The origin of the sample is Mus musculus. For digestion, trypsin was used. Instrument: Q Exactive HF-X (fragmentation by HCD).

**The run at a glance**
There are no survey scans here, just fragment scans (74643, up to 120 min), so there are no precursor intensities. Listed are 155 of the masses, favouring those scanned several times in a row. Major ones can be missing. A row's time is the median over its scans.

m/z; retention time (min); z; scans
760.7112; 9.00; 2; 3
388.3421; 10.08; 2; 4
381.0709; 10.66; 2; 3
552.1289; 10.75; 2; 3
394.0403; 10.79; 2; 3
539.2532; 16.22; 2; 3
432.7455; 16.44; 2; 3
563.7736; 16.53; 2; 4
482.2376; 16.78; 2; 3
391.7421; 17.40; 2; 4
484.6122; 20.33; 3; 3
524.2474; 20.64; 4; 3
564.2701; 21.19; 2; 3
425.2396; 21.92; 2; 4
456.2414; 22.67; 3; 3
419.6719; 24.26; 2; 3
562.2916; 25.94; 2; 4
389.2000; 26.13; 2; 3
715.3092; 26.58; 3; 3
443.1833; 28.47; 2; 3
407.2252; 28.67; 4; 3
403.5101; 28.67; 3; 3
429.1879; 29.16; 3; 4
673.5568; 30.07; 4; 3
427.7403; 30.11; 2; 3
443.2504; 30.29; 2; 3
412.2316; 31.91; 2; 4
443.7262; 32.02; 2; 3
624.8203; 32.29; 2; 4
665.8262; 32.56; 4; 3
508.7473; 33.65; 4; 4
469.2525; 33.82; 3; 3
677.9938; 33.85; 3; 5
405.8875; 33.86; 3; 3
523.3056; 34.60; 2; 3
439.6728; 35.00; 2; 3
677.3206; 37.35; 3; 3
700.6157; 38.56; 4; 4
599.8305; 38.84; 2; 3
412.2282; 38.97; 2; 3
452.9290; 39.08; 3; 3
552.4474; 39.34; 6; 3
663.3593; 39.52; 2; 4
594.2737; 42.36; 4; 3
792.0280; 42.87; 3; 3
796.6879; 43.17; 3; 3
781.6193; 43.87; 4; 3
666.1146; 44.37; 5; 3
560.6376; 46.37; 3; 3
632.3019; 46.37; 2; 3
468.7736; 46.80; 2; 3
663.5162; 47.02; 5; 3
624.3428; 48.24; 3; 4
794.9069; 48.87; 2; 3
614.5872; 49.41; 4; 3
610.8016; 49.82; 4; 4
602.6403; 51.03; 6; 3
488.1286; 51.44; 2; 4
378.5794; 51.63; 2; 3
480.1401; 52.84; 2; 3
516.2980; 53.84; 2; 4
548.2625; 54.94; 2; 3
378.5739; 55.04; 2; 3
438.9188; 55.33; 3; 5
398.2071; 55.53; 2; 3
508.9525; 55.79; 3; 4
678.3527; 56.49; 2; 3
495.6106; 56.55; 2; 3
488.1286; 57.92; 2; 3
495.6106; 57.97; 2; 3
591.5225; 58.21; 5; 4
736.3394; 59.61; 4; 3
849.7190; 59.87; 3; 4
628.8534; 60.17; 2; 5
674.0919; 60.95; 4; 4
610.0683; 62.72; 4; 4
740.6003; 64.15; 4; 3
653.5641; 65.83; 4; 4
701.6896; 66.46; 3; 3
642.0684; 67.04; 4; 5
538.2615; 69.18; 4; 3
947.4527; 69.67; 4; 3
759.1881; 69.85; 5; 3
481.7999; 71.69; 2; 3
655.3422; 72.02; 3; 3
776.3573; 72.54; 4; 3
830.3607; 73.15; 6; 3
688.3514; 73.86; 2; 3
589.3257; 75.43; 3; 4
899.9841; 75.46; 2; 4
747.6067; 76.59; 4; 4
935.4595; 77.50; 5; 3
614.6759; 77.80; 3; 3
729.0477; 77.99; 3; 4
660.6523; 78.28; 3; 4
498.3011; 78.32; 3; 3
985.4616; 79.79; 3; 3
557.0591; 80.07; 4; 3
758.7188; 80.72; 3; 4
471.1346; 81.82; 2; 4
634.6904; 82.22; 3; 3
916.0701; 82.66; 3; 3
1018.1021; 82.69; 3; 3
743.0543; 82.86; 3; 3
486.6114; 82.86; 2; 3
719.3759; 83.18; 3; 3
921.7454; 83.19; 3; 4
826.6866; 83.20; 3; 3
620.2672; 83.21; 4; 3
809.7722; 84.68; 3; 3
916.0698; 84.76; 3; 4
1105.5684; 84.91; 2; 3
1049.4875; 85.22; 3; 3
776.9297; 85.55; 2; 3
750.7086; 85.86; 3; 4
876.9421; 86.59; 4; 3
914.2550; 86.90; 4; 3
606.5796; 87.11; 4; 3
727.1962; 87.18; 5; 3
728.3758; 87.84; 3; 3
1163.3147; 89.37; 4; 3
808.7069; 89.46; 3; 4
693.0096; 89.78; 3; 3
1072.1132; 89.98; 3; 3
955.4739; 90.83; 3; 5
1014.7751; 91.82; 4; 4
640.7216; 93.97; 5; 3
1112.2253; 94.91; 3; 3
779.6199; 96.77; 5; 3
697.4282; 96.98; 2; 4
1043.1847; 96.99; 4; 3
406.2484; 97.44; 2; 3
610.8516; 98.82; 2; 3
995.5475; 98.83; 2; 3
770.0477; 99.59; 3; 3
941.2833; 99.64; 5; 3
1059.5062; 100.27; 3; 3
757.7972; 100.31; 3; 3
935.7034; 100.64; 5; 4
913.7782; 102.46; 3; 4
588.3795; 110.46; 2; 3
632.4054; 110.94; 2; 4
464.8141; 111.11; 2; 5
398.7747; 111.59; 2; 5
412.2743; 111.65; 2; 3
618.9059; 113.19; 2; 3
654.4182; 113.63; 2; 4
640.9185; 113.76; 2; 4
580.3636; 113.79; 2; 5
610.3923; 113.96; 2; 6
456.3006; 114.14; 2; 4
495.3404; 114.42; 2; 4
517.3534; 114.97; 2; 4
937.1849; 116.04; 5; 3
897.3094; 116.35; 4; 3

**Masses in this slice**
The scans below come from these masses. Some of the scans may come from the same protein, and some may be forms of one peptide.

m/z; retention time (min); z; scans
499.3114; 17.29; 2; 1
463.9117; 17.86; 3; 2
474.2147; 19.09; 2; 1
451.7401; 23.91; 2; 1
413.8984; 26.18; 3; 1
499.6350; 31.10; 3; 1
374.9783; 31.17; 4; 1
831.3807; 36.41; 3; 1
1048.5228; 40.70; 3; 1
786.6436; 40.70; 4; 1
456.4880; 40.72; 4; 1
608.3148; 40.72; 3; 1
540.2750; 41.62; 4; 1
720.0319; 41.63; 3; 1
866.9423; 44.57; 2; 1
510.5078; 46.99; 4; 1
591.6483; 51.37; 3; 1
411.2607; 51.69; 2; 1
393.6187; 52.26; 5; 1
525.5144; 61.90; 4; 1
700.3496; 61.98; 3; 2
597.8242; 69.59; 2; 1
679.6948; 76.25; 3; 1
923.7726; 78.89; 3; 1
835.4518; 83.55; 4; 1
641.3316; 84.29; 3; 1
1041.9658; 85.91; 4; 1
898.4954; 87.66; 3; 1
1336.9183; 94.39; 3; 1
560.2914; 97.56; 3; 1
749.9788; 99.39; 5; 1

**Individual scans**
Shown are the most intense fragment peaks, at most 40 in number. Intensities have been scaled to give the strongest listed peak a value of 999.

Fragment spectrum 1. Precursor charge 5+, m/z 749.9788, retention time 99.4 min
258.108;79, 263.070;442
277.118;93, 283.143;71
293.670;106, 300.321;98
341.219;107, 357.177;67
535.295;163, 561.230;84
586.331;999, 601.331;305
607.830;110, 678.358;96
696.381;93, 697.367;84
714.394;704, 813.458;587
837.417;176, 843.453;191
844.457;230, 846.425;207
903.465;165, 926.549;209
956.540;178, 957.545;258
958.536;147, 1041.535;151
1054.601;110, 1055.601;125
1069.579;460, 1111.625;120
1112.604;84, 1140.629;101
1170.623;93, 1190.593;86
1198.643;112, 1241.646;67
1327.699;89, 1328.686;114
Suggested sequence: FRADTGLKLPDFQDSIFEYFNTAPLAHDLTFR - 60%
Annotation: y9^2 535.295; b11^2 607.830; y12^2 678.358; b15-18^2 837.417; b15^2 846.425; y9 1069.579; y10 1140.629

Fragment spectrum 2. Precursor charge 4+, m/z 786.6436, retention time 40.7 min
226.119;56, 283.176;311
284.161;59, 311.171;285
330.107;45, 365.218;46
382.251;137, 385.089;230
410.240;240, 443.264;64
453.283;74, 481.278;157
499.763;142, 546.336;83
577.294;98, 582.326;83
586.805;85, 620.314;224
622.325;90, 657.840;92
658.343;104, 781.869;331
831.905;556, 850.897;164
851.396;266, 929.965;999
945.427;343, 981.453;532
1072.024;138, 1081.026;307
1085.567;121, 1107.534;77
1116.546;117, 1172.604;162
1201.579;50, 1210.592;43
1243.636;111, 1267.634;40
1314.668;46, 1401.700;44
Suggested sequence: GGPVVATAASTAGGTSPVSSSSAASSPSSGRAPGAAK - 90%
Annotation: internal-APG 226.119; a4 283.176; internal-SPV 284.161; b4 311.171; b5 410.240; y5 443.264; a6 453.283; b6 481.278; b7 582.326; y13^2 586.805; y21^3 620.314; y14^2 622.325; y15^2 657.840; y15^2 13C 658.343; y19^2 831.905; y21^2 929.965; y25-18^2 1072.024; y25^2 1081.026; y12 1085.567; y26-18^2 1107.534; y26^2 1116.546; y13 1172.604; y28-18^2 1201.579; y28^2 1210.592; y14 1243.636; b16-18 1267.634; y15 1314.668; y16 1401.700

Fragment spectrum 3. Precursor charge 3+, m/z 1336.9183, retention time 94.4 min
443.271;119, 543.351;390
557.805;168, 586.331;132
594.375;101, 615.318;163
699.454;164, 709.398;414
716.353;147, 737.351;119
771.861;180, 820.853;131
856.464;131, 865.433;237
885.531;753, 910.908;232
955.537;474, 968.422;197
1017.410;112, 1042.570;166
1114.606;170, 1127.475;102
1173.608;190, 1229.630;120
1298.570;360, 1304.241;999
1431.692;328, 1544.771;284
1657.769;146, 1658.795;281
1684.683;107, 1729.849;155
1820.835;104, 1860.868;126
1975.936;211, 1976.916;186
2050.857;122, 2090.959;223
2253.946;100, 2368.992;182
Suggested sequence: NRPLLDFVSMEELNAMDDYDS[+79.9663]EDDNDWRPTVVK - 99%
Annotation: y7^2 443.271; y5 543.351; y9^2 557.805; b5 594.375; y10^2 615.318; y6 699.454; b6 709.398; b12^2 716.353; y12^2 737.351; y13-98^2 771.861; y13^2 820.853; b7 856.464; b15^2 865.433; y7 885.531; y15-98^2 910.908; b8 955.537; y16-98^2 968.422; y16^2 1017.410; b9 1042.570; y9 1114.606; b10 1173.608; y10 1229.630; precursor-98^3 1304.241; b12 1431.692; b13 1544.771; b15 1729.849; b17 1975.936; y17-98 2050.857; b18 2090.959

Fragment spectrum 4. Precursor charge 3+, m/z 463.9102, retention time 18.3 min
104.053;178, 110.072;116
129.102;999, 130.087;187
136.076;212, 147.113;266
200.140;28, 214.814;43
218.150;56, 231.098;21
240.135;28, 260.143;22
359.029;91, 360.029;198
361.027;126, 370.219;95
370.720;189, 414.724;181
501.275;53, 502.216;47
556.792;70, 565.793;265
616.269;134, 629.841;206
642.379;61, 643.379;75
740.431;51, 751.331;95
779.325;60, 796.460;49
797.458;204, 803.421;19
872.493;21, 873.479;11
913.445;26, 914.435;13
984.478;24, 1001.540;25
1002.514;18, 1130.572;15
Suggested sequence: MKEEQERIQAK - 99%
Annotation: immonium M 104.053; y1-18 129.102; y1-17 130.087; y1 147.113; y2-18 200.140; y2 218.150; b2 260.143; y8^2 501.275; y9-18^2 556.792; y9^2 565.793; y10^2 629.841; y7 872.493; y8 1001.540; y9 1130.572

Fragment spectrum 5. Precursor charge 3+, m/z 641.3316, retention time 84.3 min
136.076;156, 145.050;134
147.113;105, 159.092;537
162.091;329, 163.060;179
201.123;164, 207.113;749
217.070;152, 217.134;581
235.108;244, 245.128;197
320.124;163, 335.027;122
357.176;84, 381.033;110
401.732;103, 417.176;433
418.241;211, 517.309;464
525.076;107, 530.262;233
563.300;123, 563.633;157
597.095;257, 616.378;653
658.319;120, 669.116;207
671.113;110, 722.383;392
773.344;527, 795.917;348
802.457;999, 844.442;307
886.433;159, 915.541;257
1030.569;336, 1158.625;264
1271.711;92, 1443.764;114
Suggested sequence: FSPFGDIQDIWVVRDK - 99%
Annotation: y1 147.113; immonium W 159.092; a2 207.113; internal-PF-28 217.134; b2 235.108; internal-PF 245.128; internal-FGD 320.124; internal-DIQ 357.176; y6^2 401.732; internal-PFGD 417.176; y3 418.241; y4 517.309; internal-PFGDI 530.262; y14^3 563.300; y14^3 13C 563.633; y5 616.378; internal-PFGDIQ 658.319; y12^2 722.383; y13^2 795.917; y6 802.457; y14^2 844.442; y7 915.541; y8 1030.569; y9 1158.625; y10 1271.711; y12 1443.764

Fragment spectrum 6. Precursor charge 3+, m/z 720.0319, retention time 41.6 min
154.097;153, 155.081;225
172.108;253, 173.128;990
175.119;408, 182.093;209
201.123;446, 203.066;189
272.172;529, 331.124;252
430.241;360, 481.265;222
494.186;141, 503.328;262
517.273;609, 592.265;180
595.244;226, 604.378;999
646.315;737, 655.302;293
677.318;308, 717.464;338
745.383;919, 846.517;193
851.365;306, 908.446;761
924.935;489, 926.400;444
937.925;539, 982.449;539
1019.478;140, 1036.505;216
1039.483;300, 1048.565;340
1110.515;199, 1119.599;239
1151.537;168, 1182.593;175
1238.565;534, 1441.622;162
Suggested sequence: VNDEHPAYLASDEITTVRK - 99%
Annotation: y8^2 481.265; y4 503.328; b5 595.244; y5 604.378; y6 717.464; y7 846.517; b8 926.400; b9 1039.483; y9 1048.565; b10 1110.515; y10 1119.599; b13 1441.622

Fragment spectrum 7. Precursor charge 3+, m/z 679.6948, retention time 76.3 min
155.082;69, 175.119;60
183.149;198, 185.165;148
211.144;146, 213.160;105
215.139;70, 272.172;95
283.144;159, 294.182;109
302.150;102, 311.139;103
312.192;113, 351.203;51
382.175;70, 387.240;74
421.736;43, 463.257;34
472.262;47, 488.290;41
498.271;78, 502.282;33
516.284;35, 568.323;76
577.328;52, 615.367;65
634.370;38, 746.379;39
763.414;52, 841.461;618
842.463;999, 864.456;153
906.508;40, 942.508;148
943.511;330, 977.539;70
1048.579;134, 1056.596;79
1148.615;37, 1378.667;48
Suggested sequence: IVVSFLDDGSNMTELIRK - 60%
Annotation: a2 185.165; b2 213.160; y13^2 746.379; y10 1148.615; y12 1378.667

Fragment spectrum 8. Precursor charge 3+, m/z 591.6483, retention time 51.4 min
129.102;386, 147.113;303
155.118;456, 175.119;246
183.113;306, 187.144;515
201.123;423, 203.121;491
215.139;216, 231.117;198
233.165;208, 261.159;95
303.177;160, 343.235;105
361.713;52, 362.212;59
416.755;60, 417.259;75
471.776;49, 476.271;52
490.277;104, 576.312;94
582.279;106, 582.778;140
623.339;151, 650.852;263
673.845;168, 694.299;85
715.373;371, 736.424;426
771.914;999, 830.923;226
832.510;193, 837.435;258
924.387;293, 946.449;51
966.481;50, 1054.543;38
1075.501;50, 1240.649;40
Suggested sequence: VMLETQELLRQEQR - 99%
Annotation: y1 175.119; a2 203.121; b2 231.117; y2 303.177; y7^2 471.776; y10^2 650.852; y11^2 715.373; y12^2 771.914; y13^2 837.435

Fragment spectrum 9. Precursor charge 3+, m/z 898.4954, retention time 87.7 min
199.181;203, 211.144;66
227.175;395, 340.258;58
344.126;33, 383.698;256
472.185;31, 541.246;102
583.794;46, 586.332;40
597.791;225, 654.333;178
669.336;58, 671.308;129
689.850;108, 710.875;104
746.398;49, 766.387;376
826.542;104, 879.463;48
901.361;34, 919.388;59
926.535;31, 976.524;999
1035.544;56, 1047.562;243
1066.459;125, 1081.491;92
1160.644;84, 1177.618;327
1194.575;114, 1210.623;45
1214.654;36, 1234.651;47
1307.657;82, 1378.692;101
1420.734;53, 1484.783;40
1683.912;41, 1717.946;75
Suggested sequence: LLLPGTGSRDPPSELLAPLPPYFSR - 90%
Annotation: a2 199.181; internal-LP 211.144; b2 227.175; b3 340.258; y6^2 383.698; y5 669.336; b14^2 710.875; y6 766.387; y8 976.524; y9 1047.562; y10 1160.644; y22^2 1177.618; b14 1420.734; y15 1683.912; b17 1717.946
Looks chimeric with: ALDRCSEGSFLLTTFPRPVTVEPMDQLDDEEGLPEKLVIK/5 at m/z 898.46, with y7 826.542; b9 919.388; b10 1066.459; y13 1484.783

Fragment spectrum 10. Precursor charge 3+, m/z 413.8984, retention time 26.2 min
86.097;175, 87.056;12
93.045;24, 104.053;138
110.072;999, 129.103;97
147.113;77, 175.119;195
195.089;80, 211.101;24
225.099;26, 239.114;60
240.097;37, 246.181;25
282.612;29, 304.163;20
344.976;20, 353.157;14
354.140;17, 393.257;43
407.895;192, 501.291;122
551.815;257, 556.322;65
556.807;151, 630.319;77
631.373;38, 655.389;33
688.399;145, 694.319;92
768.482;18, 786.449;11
Suggested sequence: HTSELVLRER - 99%
Annotation: immonium L/I 86.097; immonium H 110.072; y1 175.119; b2 239.114; y2 304.163; y6^2 393.257; precursor-18^3 407.895; y8^2 501.291; y9^2 551.815; y4-17 556.322; y5-17 655.389

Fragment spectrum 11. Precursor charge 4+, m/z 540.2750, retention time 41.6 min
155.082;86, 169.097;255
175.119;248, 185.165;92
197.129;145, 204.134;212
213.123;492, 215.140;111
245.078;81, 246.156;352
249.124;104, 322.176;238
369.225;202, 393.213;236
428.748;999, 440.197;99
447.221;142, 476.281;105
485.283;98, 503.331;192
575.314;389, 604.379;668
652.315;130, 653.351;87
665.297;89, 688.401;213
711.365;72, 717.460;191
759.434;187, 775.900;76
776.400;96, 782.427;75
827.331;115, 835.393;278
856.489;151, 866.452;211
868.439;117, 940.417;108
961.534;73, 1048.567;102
Same neutral mass as scan 6, in a different charge state and at about the same time. The peaks in common include scan 6's y4, y5, y6 and y9.
Suggested sequence: VNDEHPAYLASDEITTVRK - 90%
Annotation: y4 503.331; y5 604.379; y6 717.460; y14^2 782.427; y8 961.534; y9 1048.567

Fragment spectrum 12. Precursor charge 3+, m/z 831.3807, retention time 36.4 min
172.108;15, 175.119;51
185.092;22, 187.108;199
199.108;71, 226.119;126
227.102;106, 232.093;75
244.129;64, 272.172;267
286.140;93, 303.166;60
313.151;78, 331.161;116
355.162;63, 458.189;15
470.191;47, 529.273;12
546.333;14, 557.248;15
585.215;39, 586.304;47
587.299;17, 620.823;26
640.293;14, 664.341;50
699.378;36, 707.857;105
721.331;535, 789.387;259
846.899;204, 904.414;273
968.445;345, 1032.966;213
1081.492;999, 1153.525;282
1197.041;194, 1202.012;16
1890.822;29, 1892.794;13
Suggested sequence: VSGSPEQDDYSSGRQEALGQEPR - 99%
Annotation: y1 175.119; internal-SP 185.092; b2 187.108; internal-PE-28 199.108; b3-18 226.119; internal-PE 227.102; internal-SGS 232.093; b3 244.129; y2 272.172; a4 303.166; b4-18 313.151; b4 331.161; internal-PEQ 355.162; internal-PEQD 470.191; y4 529.273; internal-PEQDD 585.215; y11^2 620.823; y12^2 664.341; y6 699.378; y13^2 707.857; y14^2 789.387; y15^2 846.899; y16^2 904.414; y17^2 968.445; y18^2 1032.966; y19^2 1081.492; y21^2 1153.525; y22^2 1197.041

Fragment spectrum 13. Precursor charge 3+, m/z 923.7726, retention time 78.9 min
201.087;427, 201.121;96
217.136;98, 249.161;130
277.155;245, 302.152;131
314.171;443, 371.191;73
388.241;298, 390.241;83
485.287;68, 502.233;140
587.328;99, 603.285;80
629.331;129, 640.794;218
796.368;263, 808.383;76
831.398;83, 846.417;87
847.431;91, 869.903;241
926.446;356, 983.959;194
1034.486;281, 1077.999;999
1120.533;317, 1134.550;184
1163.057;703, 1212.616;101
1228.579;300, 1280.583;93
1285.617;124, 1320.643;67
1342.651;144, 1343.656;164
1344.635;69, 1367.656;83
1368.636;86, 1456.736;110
Suggested sequence: AELMGISTDIFPVDNSDTSSSVDGRR - 90%
Annotation: b2 201.087; internal-IS 201.121; internal-LMG 302.152; b3 314.171; y3 388.241; b5 502.233; y12^2 640.794; y15^2 796.368; y16^2 869.903; y17^2 926.446; y18^2 983.959; y19^2 1034.486; y20^2 1077.999; y21^2 1134.550; y22^2 1163.057; y23^2 1228.579; y12 1280.583

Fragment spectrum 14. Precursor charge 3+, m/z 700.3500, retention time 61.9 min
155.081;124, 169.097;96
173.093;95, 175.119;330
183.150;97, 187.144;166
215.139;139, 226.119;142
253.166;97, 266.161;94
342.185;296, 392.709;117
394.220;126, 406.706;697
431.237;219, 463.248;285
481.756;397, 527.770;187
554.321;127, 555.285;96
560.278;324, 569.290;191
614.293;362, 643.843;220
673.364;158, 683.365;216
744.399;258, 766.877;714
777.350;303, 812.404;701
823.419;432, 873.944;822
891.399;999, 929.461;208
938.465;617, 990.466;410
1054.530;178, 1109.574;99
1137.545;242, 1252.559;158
Suggested sequence: HKQPALTADFVNYYFER - 99%
Annotation: y1 175.119; y3^2 226.119; b2 266.161; b3 394.220; b9^2 481.756; b10^2 555.285; internal-PALTAD 569.290; y4 614.293; y5 777.350; y6 891.399; y7 990.466; b10 1109.574; y8 1137.545; y9 1252.559

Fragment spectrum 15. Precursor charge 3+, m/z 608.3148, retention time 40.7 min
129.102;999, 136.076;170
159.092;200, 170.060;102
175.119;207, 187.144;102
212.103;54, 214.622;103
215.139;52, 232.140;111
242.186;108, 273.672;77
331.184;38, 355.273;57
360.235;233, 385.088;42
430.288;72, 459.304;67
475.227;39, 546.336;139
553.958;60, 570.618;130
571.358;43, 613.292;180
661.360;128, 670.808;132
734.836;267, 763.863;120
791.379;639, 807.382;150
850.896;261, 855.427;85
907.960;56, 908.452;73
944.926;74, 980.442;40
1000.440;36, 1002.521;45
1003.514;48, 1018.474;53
Suggested sequence: IKIQDSFTSEEDRVR - 99%
Annotation: y1 175.119; b2 242.186; b3 355.273; y3 430.288; y14^3 570.618; y10^2 613.292; y11^2 670.808; y12^2 734.836; y13^2 791.379; y14^2 855.427; b9-18 1002.521; b9-17 1003.514

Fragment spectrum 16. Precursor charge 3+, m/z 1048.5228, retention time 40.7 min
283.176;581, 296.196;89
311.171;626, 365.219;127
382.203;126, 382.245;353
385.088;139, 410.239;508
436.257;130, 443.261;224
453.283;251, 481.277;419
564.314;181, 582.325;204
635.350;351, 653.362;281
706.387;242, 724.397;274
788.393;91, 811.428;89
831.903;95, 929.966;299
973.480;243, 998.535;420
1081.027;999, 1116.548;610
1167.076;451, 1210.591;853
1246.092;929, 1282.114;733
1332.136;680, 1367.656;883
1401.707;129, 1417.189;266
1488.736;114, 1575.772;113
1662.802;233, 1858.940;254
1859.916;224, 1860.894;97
Same neutral mass as scan 2, at another charge and at about the same time. The peaks in common include that scan's b7, y5, y16, y19^2, y21^2, y25^2, y26^2 and y28^2.
Suggested sequence: GGPVVATAASTAGGTSPVSSSSAASSPSSGRAPGAAK - 90%
Annotation: a4 283.176; internal-PVV 296.196; b4 311.171; a5 382.245; b5 410.239; y5 443.261; a6 453.283; b6 481.277; b7-18 564.314; b7 582.325; b8-18 635.350; b8 653.362; b9-18 706.387; b9 724.397; y18^2 788.393; b10 811.428; y19^2 831.903; y21^2 929.966; y22^2 973.480; y11 998.535; y25^2 1081.027; y26^2 1116.548; y27^2 1167.076; y28^2 1210.591; y29^2 1246.092; y31^2 1332.136; y32^2 1367.656; y16 1401.707; y33^2 1417.189; y17 1488.736; y18 1575.772; y19 1662.802; y21 1858.940

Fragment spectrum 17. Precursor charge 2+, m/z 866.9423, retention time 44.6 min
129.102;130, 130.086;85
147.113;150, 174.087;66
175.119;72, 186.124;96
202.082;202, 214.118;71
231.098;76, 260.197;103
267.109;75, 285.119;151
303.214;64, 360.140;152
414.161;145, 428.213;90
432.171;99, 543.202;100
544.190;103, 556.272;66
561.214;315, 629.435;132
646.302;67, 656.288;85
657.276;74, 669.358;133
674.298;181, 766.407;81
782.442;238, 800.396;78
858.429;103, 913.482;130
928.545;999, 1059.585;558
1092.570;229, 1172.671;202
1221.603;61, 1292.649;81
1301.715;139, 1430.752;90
Suggested sequence: NSTEEIMPSDKQLIK - 99%
Annotation: y1-18 129.102; y1-17 130.086; y1 147.113; a2 174.087; b2 202.082; internal-TE 231.098; y2 260.197; b3-18 285.119; internal-TEE 360.140; b4-18 414.161; internal-PSDK 428.213; b4 432.171; b5-18 543.202; b5-17 544.190; internal-PSDKQ 556.272; b5 561.214; y5 629.435; a6 646.302; b6-18 656.288; b6-17 657.276; internal-PSDKQL 669.358; b6 674.298; y13^2 766.407; precursor-17^2 858.429; y8 928.545; y9 1059.585; y10 1172.671; y11 1301.715; y12 1430.752

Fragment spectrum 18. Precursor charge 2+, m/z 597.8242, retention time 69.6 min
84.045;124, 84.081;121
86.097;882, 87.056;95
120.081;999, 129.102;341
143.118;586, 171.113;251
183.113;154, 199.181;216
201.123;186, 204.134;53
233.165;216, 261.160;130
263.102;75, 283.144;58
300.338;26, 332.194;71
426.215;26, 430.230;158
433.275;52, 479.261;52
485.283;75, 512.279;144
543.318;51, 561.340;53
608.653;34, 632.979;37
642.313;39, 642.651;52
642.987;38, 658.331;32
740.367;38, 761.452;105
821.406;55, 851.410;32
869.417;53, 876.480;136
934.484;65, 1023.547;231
Suggested sequence: LFLYDLPEGK - 99%
Annotation: immonium E-18 84.045; immonium K-17 84.081; immonium L/I 86.097; immonium F 120.081; y1-18 129.102; y2 204.134; a2 233.165; b2 261.160; y4 430.230; y5 543.318; y6 658.331; y7 821.406; y8 934.484

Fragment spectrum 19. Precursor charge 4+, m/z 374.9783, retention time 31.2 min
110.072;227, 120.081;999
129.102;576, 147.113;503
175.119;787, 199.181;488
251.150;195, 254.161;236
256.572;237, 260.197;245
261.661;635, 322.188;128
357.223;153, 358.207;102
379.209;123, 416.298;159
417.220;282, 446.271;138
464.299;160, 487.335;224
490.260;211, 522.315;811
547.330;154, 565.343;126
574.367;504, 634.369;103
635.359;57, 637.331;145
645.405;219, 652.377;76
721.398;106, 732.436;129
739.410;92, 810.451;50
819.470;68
Suggested sequence: LPRPLTSSASAIRK - 98%
Annotation: y1-18 129.102; y1 147.113; b3-18^2 175.119; y7-17^2 358.207; y3 416.298; b4 464.299; y4 487.335; internal-PRPLT 565.343; y5 574.367; y6 645.405; internal-PRPLTS 652.377; y7 732.436; y8 819.470

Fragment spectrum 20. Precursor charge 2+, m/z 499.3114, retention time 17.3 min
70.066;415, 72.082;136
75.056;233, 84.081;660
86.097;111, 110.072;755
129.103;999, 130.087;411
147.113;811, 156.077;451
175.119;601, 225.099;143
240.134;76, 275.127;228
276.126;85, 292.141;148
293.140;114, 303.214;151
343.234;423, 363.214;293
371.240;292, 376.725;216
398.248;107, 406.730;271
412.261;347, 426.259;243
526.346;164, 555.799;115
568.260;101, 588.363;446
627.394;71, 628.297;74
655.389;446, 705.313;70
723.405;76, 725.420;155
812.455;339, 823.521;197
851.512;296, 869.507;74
Suggested sequence: RQIKEPVK - 95%
Annotation: immonium P 70.066; immonium V 72.082; immonium K-17 84.081; immonium L/I 86.097; y1-18 129.103; y1-17 130.087; y1 147.113; y3 343.234; b6^2 376.725; b3 398.248; b7^2 426.259; b4 526.346; a5 627.394; b5 655.389; a7 823.521; b7 851.512

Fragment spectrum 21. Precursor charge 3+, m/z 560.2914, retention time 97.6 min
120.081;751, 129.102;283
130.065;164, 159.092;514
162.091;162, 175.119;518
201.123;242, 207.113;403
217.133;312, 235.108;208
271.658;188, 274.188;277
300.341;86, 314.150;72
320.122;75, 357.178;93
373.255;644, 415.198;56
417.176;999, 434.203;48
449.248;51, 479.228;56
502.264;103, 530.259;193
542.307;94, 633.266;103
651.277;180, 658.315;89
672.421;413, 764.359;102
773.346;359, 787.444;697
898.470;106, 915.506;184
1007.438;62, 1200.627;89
Relative to scan 5, this peptide measures about 243.12 Da lighter. Recurring here: scan 5's b2. Moved by the same mass: that scan's y3 to 175.119 (y1 here), y4 to 274.188 (y2 here), y5 to 373.255 (y3 here), y7 to 672.421 (y5 here), y8 to 787.444 (y6 here).
Suggested sequence: FSPFGDIQDIWVVR - 99%
Annotation: immonium F 120.081; immonium W 159.092; y1 175.119; a2 207.113; b2 235.108; y4-17^2 271.658; y2 274.188; b3-18 314.150; internal-FGD 320.122; internal-DIQ 357.178; y3 373.255; internal-DIW 415.198; internal-PFGD 417.176; y7-18^2 449.248; b4 479.228; internal-PFGDI 530.259; y4-17 542.307; b6-18 633.266; b6 651.277; internal-PFGDIQ 658.315; y5 672.421; b7 764.359; y6 787.444; y7-17 898.470; y7 915.506; b9 1007.438; y10 1200.627

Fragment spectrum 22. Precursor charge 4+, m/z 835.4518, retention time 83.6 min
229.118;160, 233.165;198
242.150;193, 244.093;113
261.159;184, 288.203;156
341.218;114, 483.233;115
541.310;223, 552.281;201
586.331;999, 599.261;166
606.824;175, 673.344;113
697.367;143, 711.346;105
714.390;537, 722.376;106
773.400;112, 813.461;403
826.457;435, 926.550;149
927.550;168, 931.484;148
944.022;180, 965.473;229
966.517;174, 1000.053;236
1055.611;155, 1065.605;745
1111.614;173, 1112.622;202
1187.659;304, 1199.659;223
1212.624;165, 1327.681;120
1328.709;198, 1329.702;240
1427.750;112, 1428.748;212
Suggested sequence: HKDLVEDQPFPGLLRTENLGLEELAHVLR - 60%
Annotation: y2 288.203; b8^2 483.233; b12-18^2 673.344; b18^3 697.367; b6 722.376; b8 965.473; y19^2 1065.605; y21^2 1187.659

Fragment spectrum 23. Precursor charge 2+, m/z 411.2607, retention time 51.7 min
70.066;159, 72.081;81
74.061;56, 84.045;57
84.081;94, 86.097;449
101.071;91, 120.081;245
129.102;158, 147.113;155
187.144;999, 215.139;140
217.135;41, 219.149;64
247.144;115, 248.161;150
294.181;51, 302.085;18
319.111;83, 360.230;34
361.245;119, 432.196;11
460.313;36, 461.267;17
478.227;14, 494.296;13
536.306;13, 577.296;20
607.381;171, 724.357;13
Suggested sequence: TIFVLTK - 99%
Annotation: immonium V 72.081; a1 74.061; immonium K-17 84.081; immonium L/I 86.097; immonium F 120.081; y1-18 129.102; y1 147.113; a2 187.144; b2 215.139; internal-FV-28 219.149; internal-FV 247.144; y2 248.161; internal-IFV 360.230; y3 361.245; y4 460.313; y5 607.381

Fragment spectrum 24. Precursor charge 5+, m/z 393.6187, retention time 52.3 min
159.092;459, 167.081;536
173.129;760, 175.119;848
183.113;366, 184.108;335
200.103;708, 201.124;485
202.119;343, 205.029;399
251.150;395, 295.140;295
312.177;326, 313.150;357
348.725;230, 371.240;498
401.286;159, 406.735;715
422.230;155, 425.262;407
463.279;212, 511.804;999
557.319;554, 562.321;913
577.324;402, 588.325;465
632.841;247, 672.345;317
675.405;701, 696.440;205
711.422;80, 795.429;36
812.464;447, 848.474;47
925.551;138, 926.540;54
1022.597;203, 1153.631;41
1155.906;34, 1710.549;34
Suggested sequence: LSPSQVAQMPLHLHLHR - 99%
Annotation: a2 173.129; y1 175.119; b2-18 183.113; internal-AQ 200.103; b2 201.124; internal-LH 251.150; internal-PSQ-18 295.140; y2 312.177; internal-PSQ 313.150; y6^2 406.735; y3 425.262; y7^2 463.279; y8^2 511.804; y4 562.321; y9^2 577.324; y10-17^2 632.841; y5 675.405; y6 812.464; y7 925.551; y8 1022.597; y9 1153.631

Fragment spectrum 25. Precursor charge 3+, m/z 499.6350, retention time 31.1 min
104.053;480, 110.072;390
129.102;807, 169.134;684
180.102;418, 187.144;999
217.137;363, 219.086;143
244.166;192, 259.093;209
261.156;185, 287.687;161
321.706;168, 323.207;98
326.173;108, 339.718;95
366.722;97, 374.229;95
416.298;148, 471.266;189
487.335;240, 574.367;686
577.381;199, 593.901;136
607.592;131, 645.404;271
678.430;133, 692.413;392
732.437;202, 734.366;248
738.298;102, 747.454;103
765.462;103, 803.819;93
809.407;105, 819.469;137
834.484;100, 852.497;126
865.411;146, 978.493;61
The same neutral mass as scan 19, at another charge and at about the same time. Shared peaks include scan 19's y3, y4, y5, y6, y7 and y8.
Suggested sequence: LPRPLTSSASAIRK - 99%
Annotation: y1-18 129.102; y5^2 287.687; y6^2 323.207; b6^2 339.718; y7^2 366.722; b7-18^2 374.229; y3 416.298; y4 487.335; y5 574.367; b5 577.381; y6 645.404; b6 678.430; y13^2 692.413; y7 732.437; b7-18 747.454; b7 765.462; y8 819.469; b8-18 834.484; b8 852.497

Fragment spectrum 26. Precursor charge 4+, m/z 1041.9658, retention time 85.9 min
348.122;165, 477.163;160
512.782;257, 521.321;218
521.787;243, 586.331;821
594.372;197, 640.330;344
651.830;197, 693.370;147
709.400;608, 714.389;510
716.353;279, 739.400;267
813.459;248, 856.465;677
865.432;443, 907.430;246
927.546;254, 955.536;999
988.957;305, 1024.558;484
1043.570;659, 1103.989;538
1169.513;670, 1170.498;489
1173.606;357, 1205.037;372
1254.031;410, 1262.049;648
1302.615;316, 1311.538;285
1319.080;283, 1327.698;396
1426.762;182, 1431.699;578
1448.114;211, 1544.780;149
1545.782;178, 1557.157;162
Relative to scan 3, this peptide measures about 156.10 Da heavier. Recurring here: that scan's b6, b7, b8, b10, b12, b12^2, b13 and b15^2. Shifted by that mass, divided by the ion's charge: that scan's y7^2 to 521.321 (y8^2 here), y10^2 to 693.370 (y11^2 here).
Suggested sequence: NRPLLDFVSMEELNAMDDYDS[+79.9663]EDDNDWRPTVVKR - 85%
Annotation: internal-SME 348.122; internal-SMEE 477.163; b9-18^2 512.782; y8^2 521.321; b9^2 521.787; b5 594.372; b11^2 651.830; y11^2 693.370; b6 709.400; b12^2 716.353; b7 856.465; b15^2 865.432; y15-98^2 907.430; a8 927.546; b8 955.536; y16-98^2 988.957; b9-18 1024.558; y18-98^2 1103.989; y19-98^2 1169.513; b10 1173.606; y20-98^2 1205.037; y21-98^2 1262.049; b12 1431.699; b13 1544.780; b13 13C 1545.782

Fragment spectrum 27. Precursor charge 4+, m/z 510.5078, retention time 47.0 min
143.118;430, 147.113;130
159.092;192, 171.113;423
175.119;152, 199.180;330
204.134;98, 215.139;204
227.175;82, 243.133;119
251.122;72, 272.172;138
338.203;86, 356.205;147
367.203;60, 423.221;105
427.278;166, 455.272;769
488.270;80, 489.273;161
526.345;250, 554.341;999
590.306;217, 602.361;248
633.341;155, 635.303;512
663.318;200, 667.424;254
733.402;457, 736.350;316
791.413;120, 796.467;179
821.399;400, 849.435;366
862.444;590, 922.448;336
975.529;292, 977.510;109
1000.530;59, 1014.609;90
Suggested sequence: ATRFNLETEWKNNYPR - 90%
Annotation: immonium W 159.092; y1 175.119; y2 272.172; b5 590.306; y5 663.318; y6 791.413; y7 977.510
Looks chimeric with: RAAGVVLEMIREGK/3 at m/z 510.29, with y1 147.113; y2 204.134; b4 356.205; b5 455.272; b6 554.341; y5 602.361; b7 667.424; y6 733.402; b8 796.467; y7 862.444; y8 975.529

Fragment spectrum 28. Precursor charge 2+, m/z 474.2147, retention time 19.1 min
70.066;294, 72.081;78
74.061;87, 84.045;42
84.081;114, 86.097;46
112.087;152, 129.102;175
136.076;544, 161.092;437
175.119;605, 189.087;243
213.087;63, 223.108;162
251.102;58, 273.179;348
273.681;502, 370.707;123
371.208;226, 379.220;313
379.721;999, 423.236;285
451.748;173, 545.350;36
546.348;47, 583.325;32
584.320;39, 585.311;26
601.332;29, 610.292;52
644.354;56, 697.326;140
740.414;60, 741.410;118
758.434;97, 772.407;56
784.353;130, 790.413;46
Suggested sequence: YSSYQGSR - 98%
Annotation: immonium Q-17 84.045; immonium R-17 112.087; immonium Y 136.076; y1 175.119; a2 223.108; b2 251.102; y5 610.292; y6 697.326; y7 784.353

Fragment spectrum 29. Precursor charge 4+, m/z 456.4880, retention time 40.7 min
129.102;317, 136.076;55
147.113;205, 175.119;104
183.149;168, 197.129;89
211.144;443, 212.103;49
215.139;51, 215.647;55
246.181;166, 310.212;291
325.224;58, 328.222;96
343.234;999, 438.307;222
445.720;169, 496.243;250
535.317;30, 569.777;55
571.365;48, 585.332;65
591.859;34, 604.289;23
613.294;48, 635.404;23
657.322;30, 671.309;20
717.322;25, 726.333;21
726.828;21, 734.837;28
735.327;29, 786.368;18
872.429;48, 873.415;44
The same neutral mass as scan 15, at another charge and at about the same time. Shared peaks include scan 15's y1, y10^2 and y12^2.
Suggested sequence: IKIQDSFTSEEDRVR - 99%
Annotation: y1 175.119; y3^2 215.647; y7^2 445.720; y8^2 496.243; y9^2 569.777; y10-18^2 604.289; y10^2 613.294; y12^2 734.837; y6-17 786.368; y7-18 872.429

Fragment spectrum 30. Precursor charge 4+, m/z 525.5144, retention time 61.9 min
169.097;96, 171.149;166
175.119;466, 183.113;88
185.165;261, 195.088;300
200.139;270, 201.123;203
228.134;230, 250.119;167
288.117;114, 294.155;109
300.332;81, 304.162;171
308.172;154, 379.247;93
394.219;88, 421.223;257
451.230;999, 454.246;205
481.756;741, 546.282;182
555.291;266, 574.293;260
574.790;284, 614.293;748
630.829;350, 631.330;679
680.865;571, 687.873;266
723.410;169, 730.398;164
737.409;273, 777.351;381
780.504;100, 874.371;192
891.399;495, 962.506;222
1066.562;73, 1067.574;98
Same neutral mass as scan 14, at another charge and at about the same time. Recurring here: scan 14's b3, b9^2, b10^2, y1, y4, y5 and y6.
Suggested sequence: HKQPALTADFVNYYFER - 99%
Annotation: internal-PA 169.097; y1 175.119; internal-TAD 288.117; y2 304.162; b3 394.219; y3 451.230; b9^2 481.756; b10-18^2 546.282; b10^2 555.291; y4 614.293; y5 777.351; y6-17 874.371; y6 891.399; b9 962.506

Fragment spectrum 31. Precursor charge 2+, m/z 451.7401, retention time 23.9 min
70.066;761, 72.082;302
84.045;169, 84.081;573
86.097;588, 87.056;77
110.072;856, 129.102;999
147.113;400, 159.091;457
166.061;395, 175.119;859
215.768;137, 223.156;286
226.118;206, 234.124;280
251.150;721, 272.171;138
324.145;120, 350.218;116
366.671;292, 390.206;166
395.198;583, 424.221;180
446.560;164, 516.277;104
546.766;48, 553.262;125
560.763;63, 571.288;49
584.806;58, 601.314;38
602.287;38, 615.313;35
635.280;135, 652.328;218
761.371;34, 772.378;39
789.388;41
Suggested sequence: LHVEYNK - 99%
Annotation: immonium V 72.082; immonium E-18 84.045; immonium K-17 84.081; immonium L/I 86.097; immonium N 87.056; immonium H 110.072; y1-18 129.102; y1 147.113; a2 223.156; b2 251.150; b3 350.218; y6^2 395.198; y3 424.221; y4 553.262; y5 652.328; y6 789.388

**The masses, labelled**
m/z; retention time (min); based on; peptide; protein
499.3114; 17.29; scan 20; RQIKEPVK; Phf14
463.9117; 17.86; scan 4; MKEEQERIQAK; Pard3
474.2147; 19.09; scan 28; YSSYQGSR; Pard3
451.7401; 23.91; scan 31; LHVEYNK; Phf14
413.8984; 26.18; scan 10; HTSELVLRER; Rbm45
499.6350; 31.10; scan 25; LPRPLTSSASAIRK; Phf14
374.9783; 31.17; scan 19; LPRPLTSSASAIRK; Phf14
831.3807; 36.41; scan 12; VSGSPEQDDYSSGRQEALGQEPR; Rbm45
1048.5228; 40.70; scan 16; GGPVVATAASTAGGTSPVSSSSAASSPSSGRAPGAAK; Klf16
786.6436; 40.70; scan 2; GGPVVATAASTAGGTSPVSSSSAASSPSSGRAPGAAK; Klf16
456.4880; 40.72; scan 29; IKIQDSFTSEEDRVR; Pard3
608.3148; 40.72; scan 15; IKIQDSFTSEEDRVR; Pard3
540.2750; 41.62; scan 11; VNDEHPAYLASDEITTVRK; Opa1
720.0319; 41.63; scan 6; VNDEHPAYLASDEITTVRK; Opa1
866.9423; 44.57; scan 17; NSTEEIMPSDKQLIK; Phf14
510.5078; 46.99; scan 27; ATRFNLETEWKNNYPR; Opa1
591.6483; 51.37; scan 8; VMLETQELLRQEQR; Pard3
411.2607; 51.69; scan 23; TIFVLTK; Opa1 (or a close relative)
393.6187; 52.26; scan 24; LSPSQVAQMPLHLHLHR; Rpusd3
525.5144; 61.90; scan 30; HKQPALTADFVNYYFER; Phf14
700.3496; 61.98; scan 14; HKQPALTADFVNYYFER; Phf14
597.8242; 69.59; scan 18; LFLYDLPEGK; Cdc42bpb
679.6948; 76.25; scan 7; IVVSFLDDGSNMTELIRK (uncertain); Rbm45, if the peptide is right
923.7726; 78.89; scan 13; AELMGISTDIFPVDNSDTSSSVDGRR; Phf14
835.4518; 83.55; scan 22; HKDLVEDQPFPGLLRTENLGLEELAHVLR (uncertain); Rpusd3, if the peptide is right
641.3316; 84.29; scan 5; FSPFGDIQDIWVVRDK; Rbm45
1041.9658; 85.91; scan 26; NRPLLDFVSMEELNAMDDYDS[+79.9663]EDDNDWRPTVVKR; Phf14
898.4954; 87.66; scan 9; LLLPGTGSRDPPSELLAPLPPYFSR; Rpusd3
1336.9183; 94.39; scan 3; NRPLLDFVSMEELNAMDDYDS[+79.9663]EDDNDWRPTVVK; Phf14
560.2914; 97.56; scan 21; FSPFGDIQDIWVVR; Rbm45
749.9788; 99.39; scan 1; FRADTGLKLPDFQDSIFEYFNTAPLAHDLTFR (uncertain); Cdc42bpb, if the peptide is right

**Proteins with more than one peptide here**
- Scans 3, 13, 14, 17, 19, 20, 25, 26, 30 and 31: 8 peptides of PHD finger protein 14 (Phf14, Q9D4H9). These scans cover residues 83-97, 181-214, 558-571, 576-601, 603-619, 647-653 and 795-802 of its 941 residues.
- Scans 4, 8, 15, 28 and 29: 4 peptides of Partitioning defective 3 homolog (Pard3, Q99NH2). These scans cover residues 1037-1062, 1253-1260 and 1273-1286 of its 1333 residues.
- Scans 5, 10, 12 and 21: 4 peptides of RNA-binding protein 45 (Rbm45, Q8BHN5). These scans cover residues 35-60 and 196-218 of its 476 residues. Scan 7 may belong here too.
- Scans 6, 11, 23 and 27: 3 peptides of Dynamin-like GTPase OPA1, mitochondrial (Opa1, P58281). These scans cover residues 462-468, 569-584 and 801-819 of its 960 residues. 1 of the peptides could also come from a close relative.
- Scans 9 and 24: 2 peptides of Mitochondrial mRNA pseudouridine synthase Rpusd3 (Rpusd3, Q14AI6). These scans cover residues 293-334 of its 344 residues. Scan 22 may belong here too.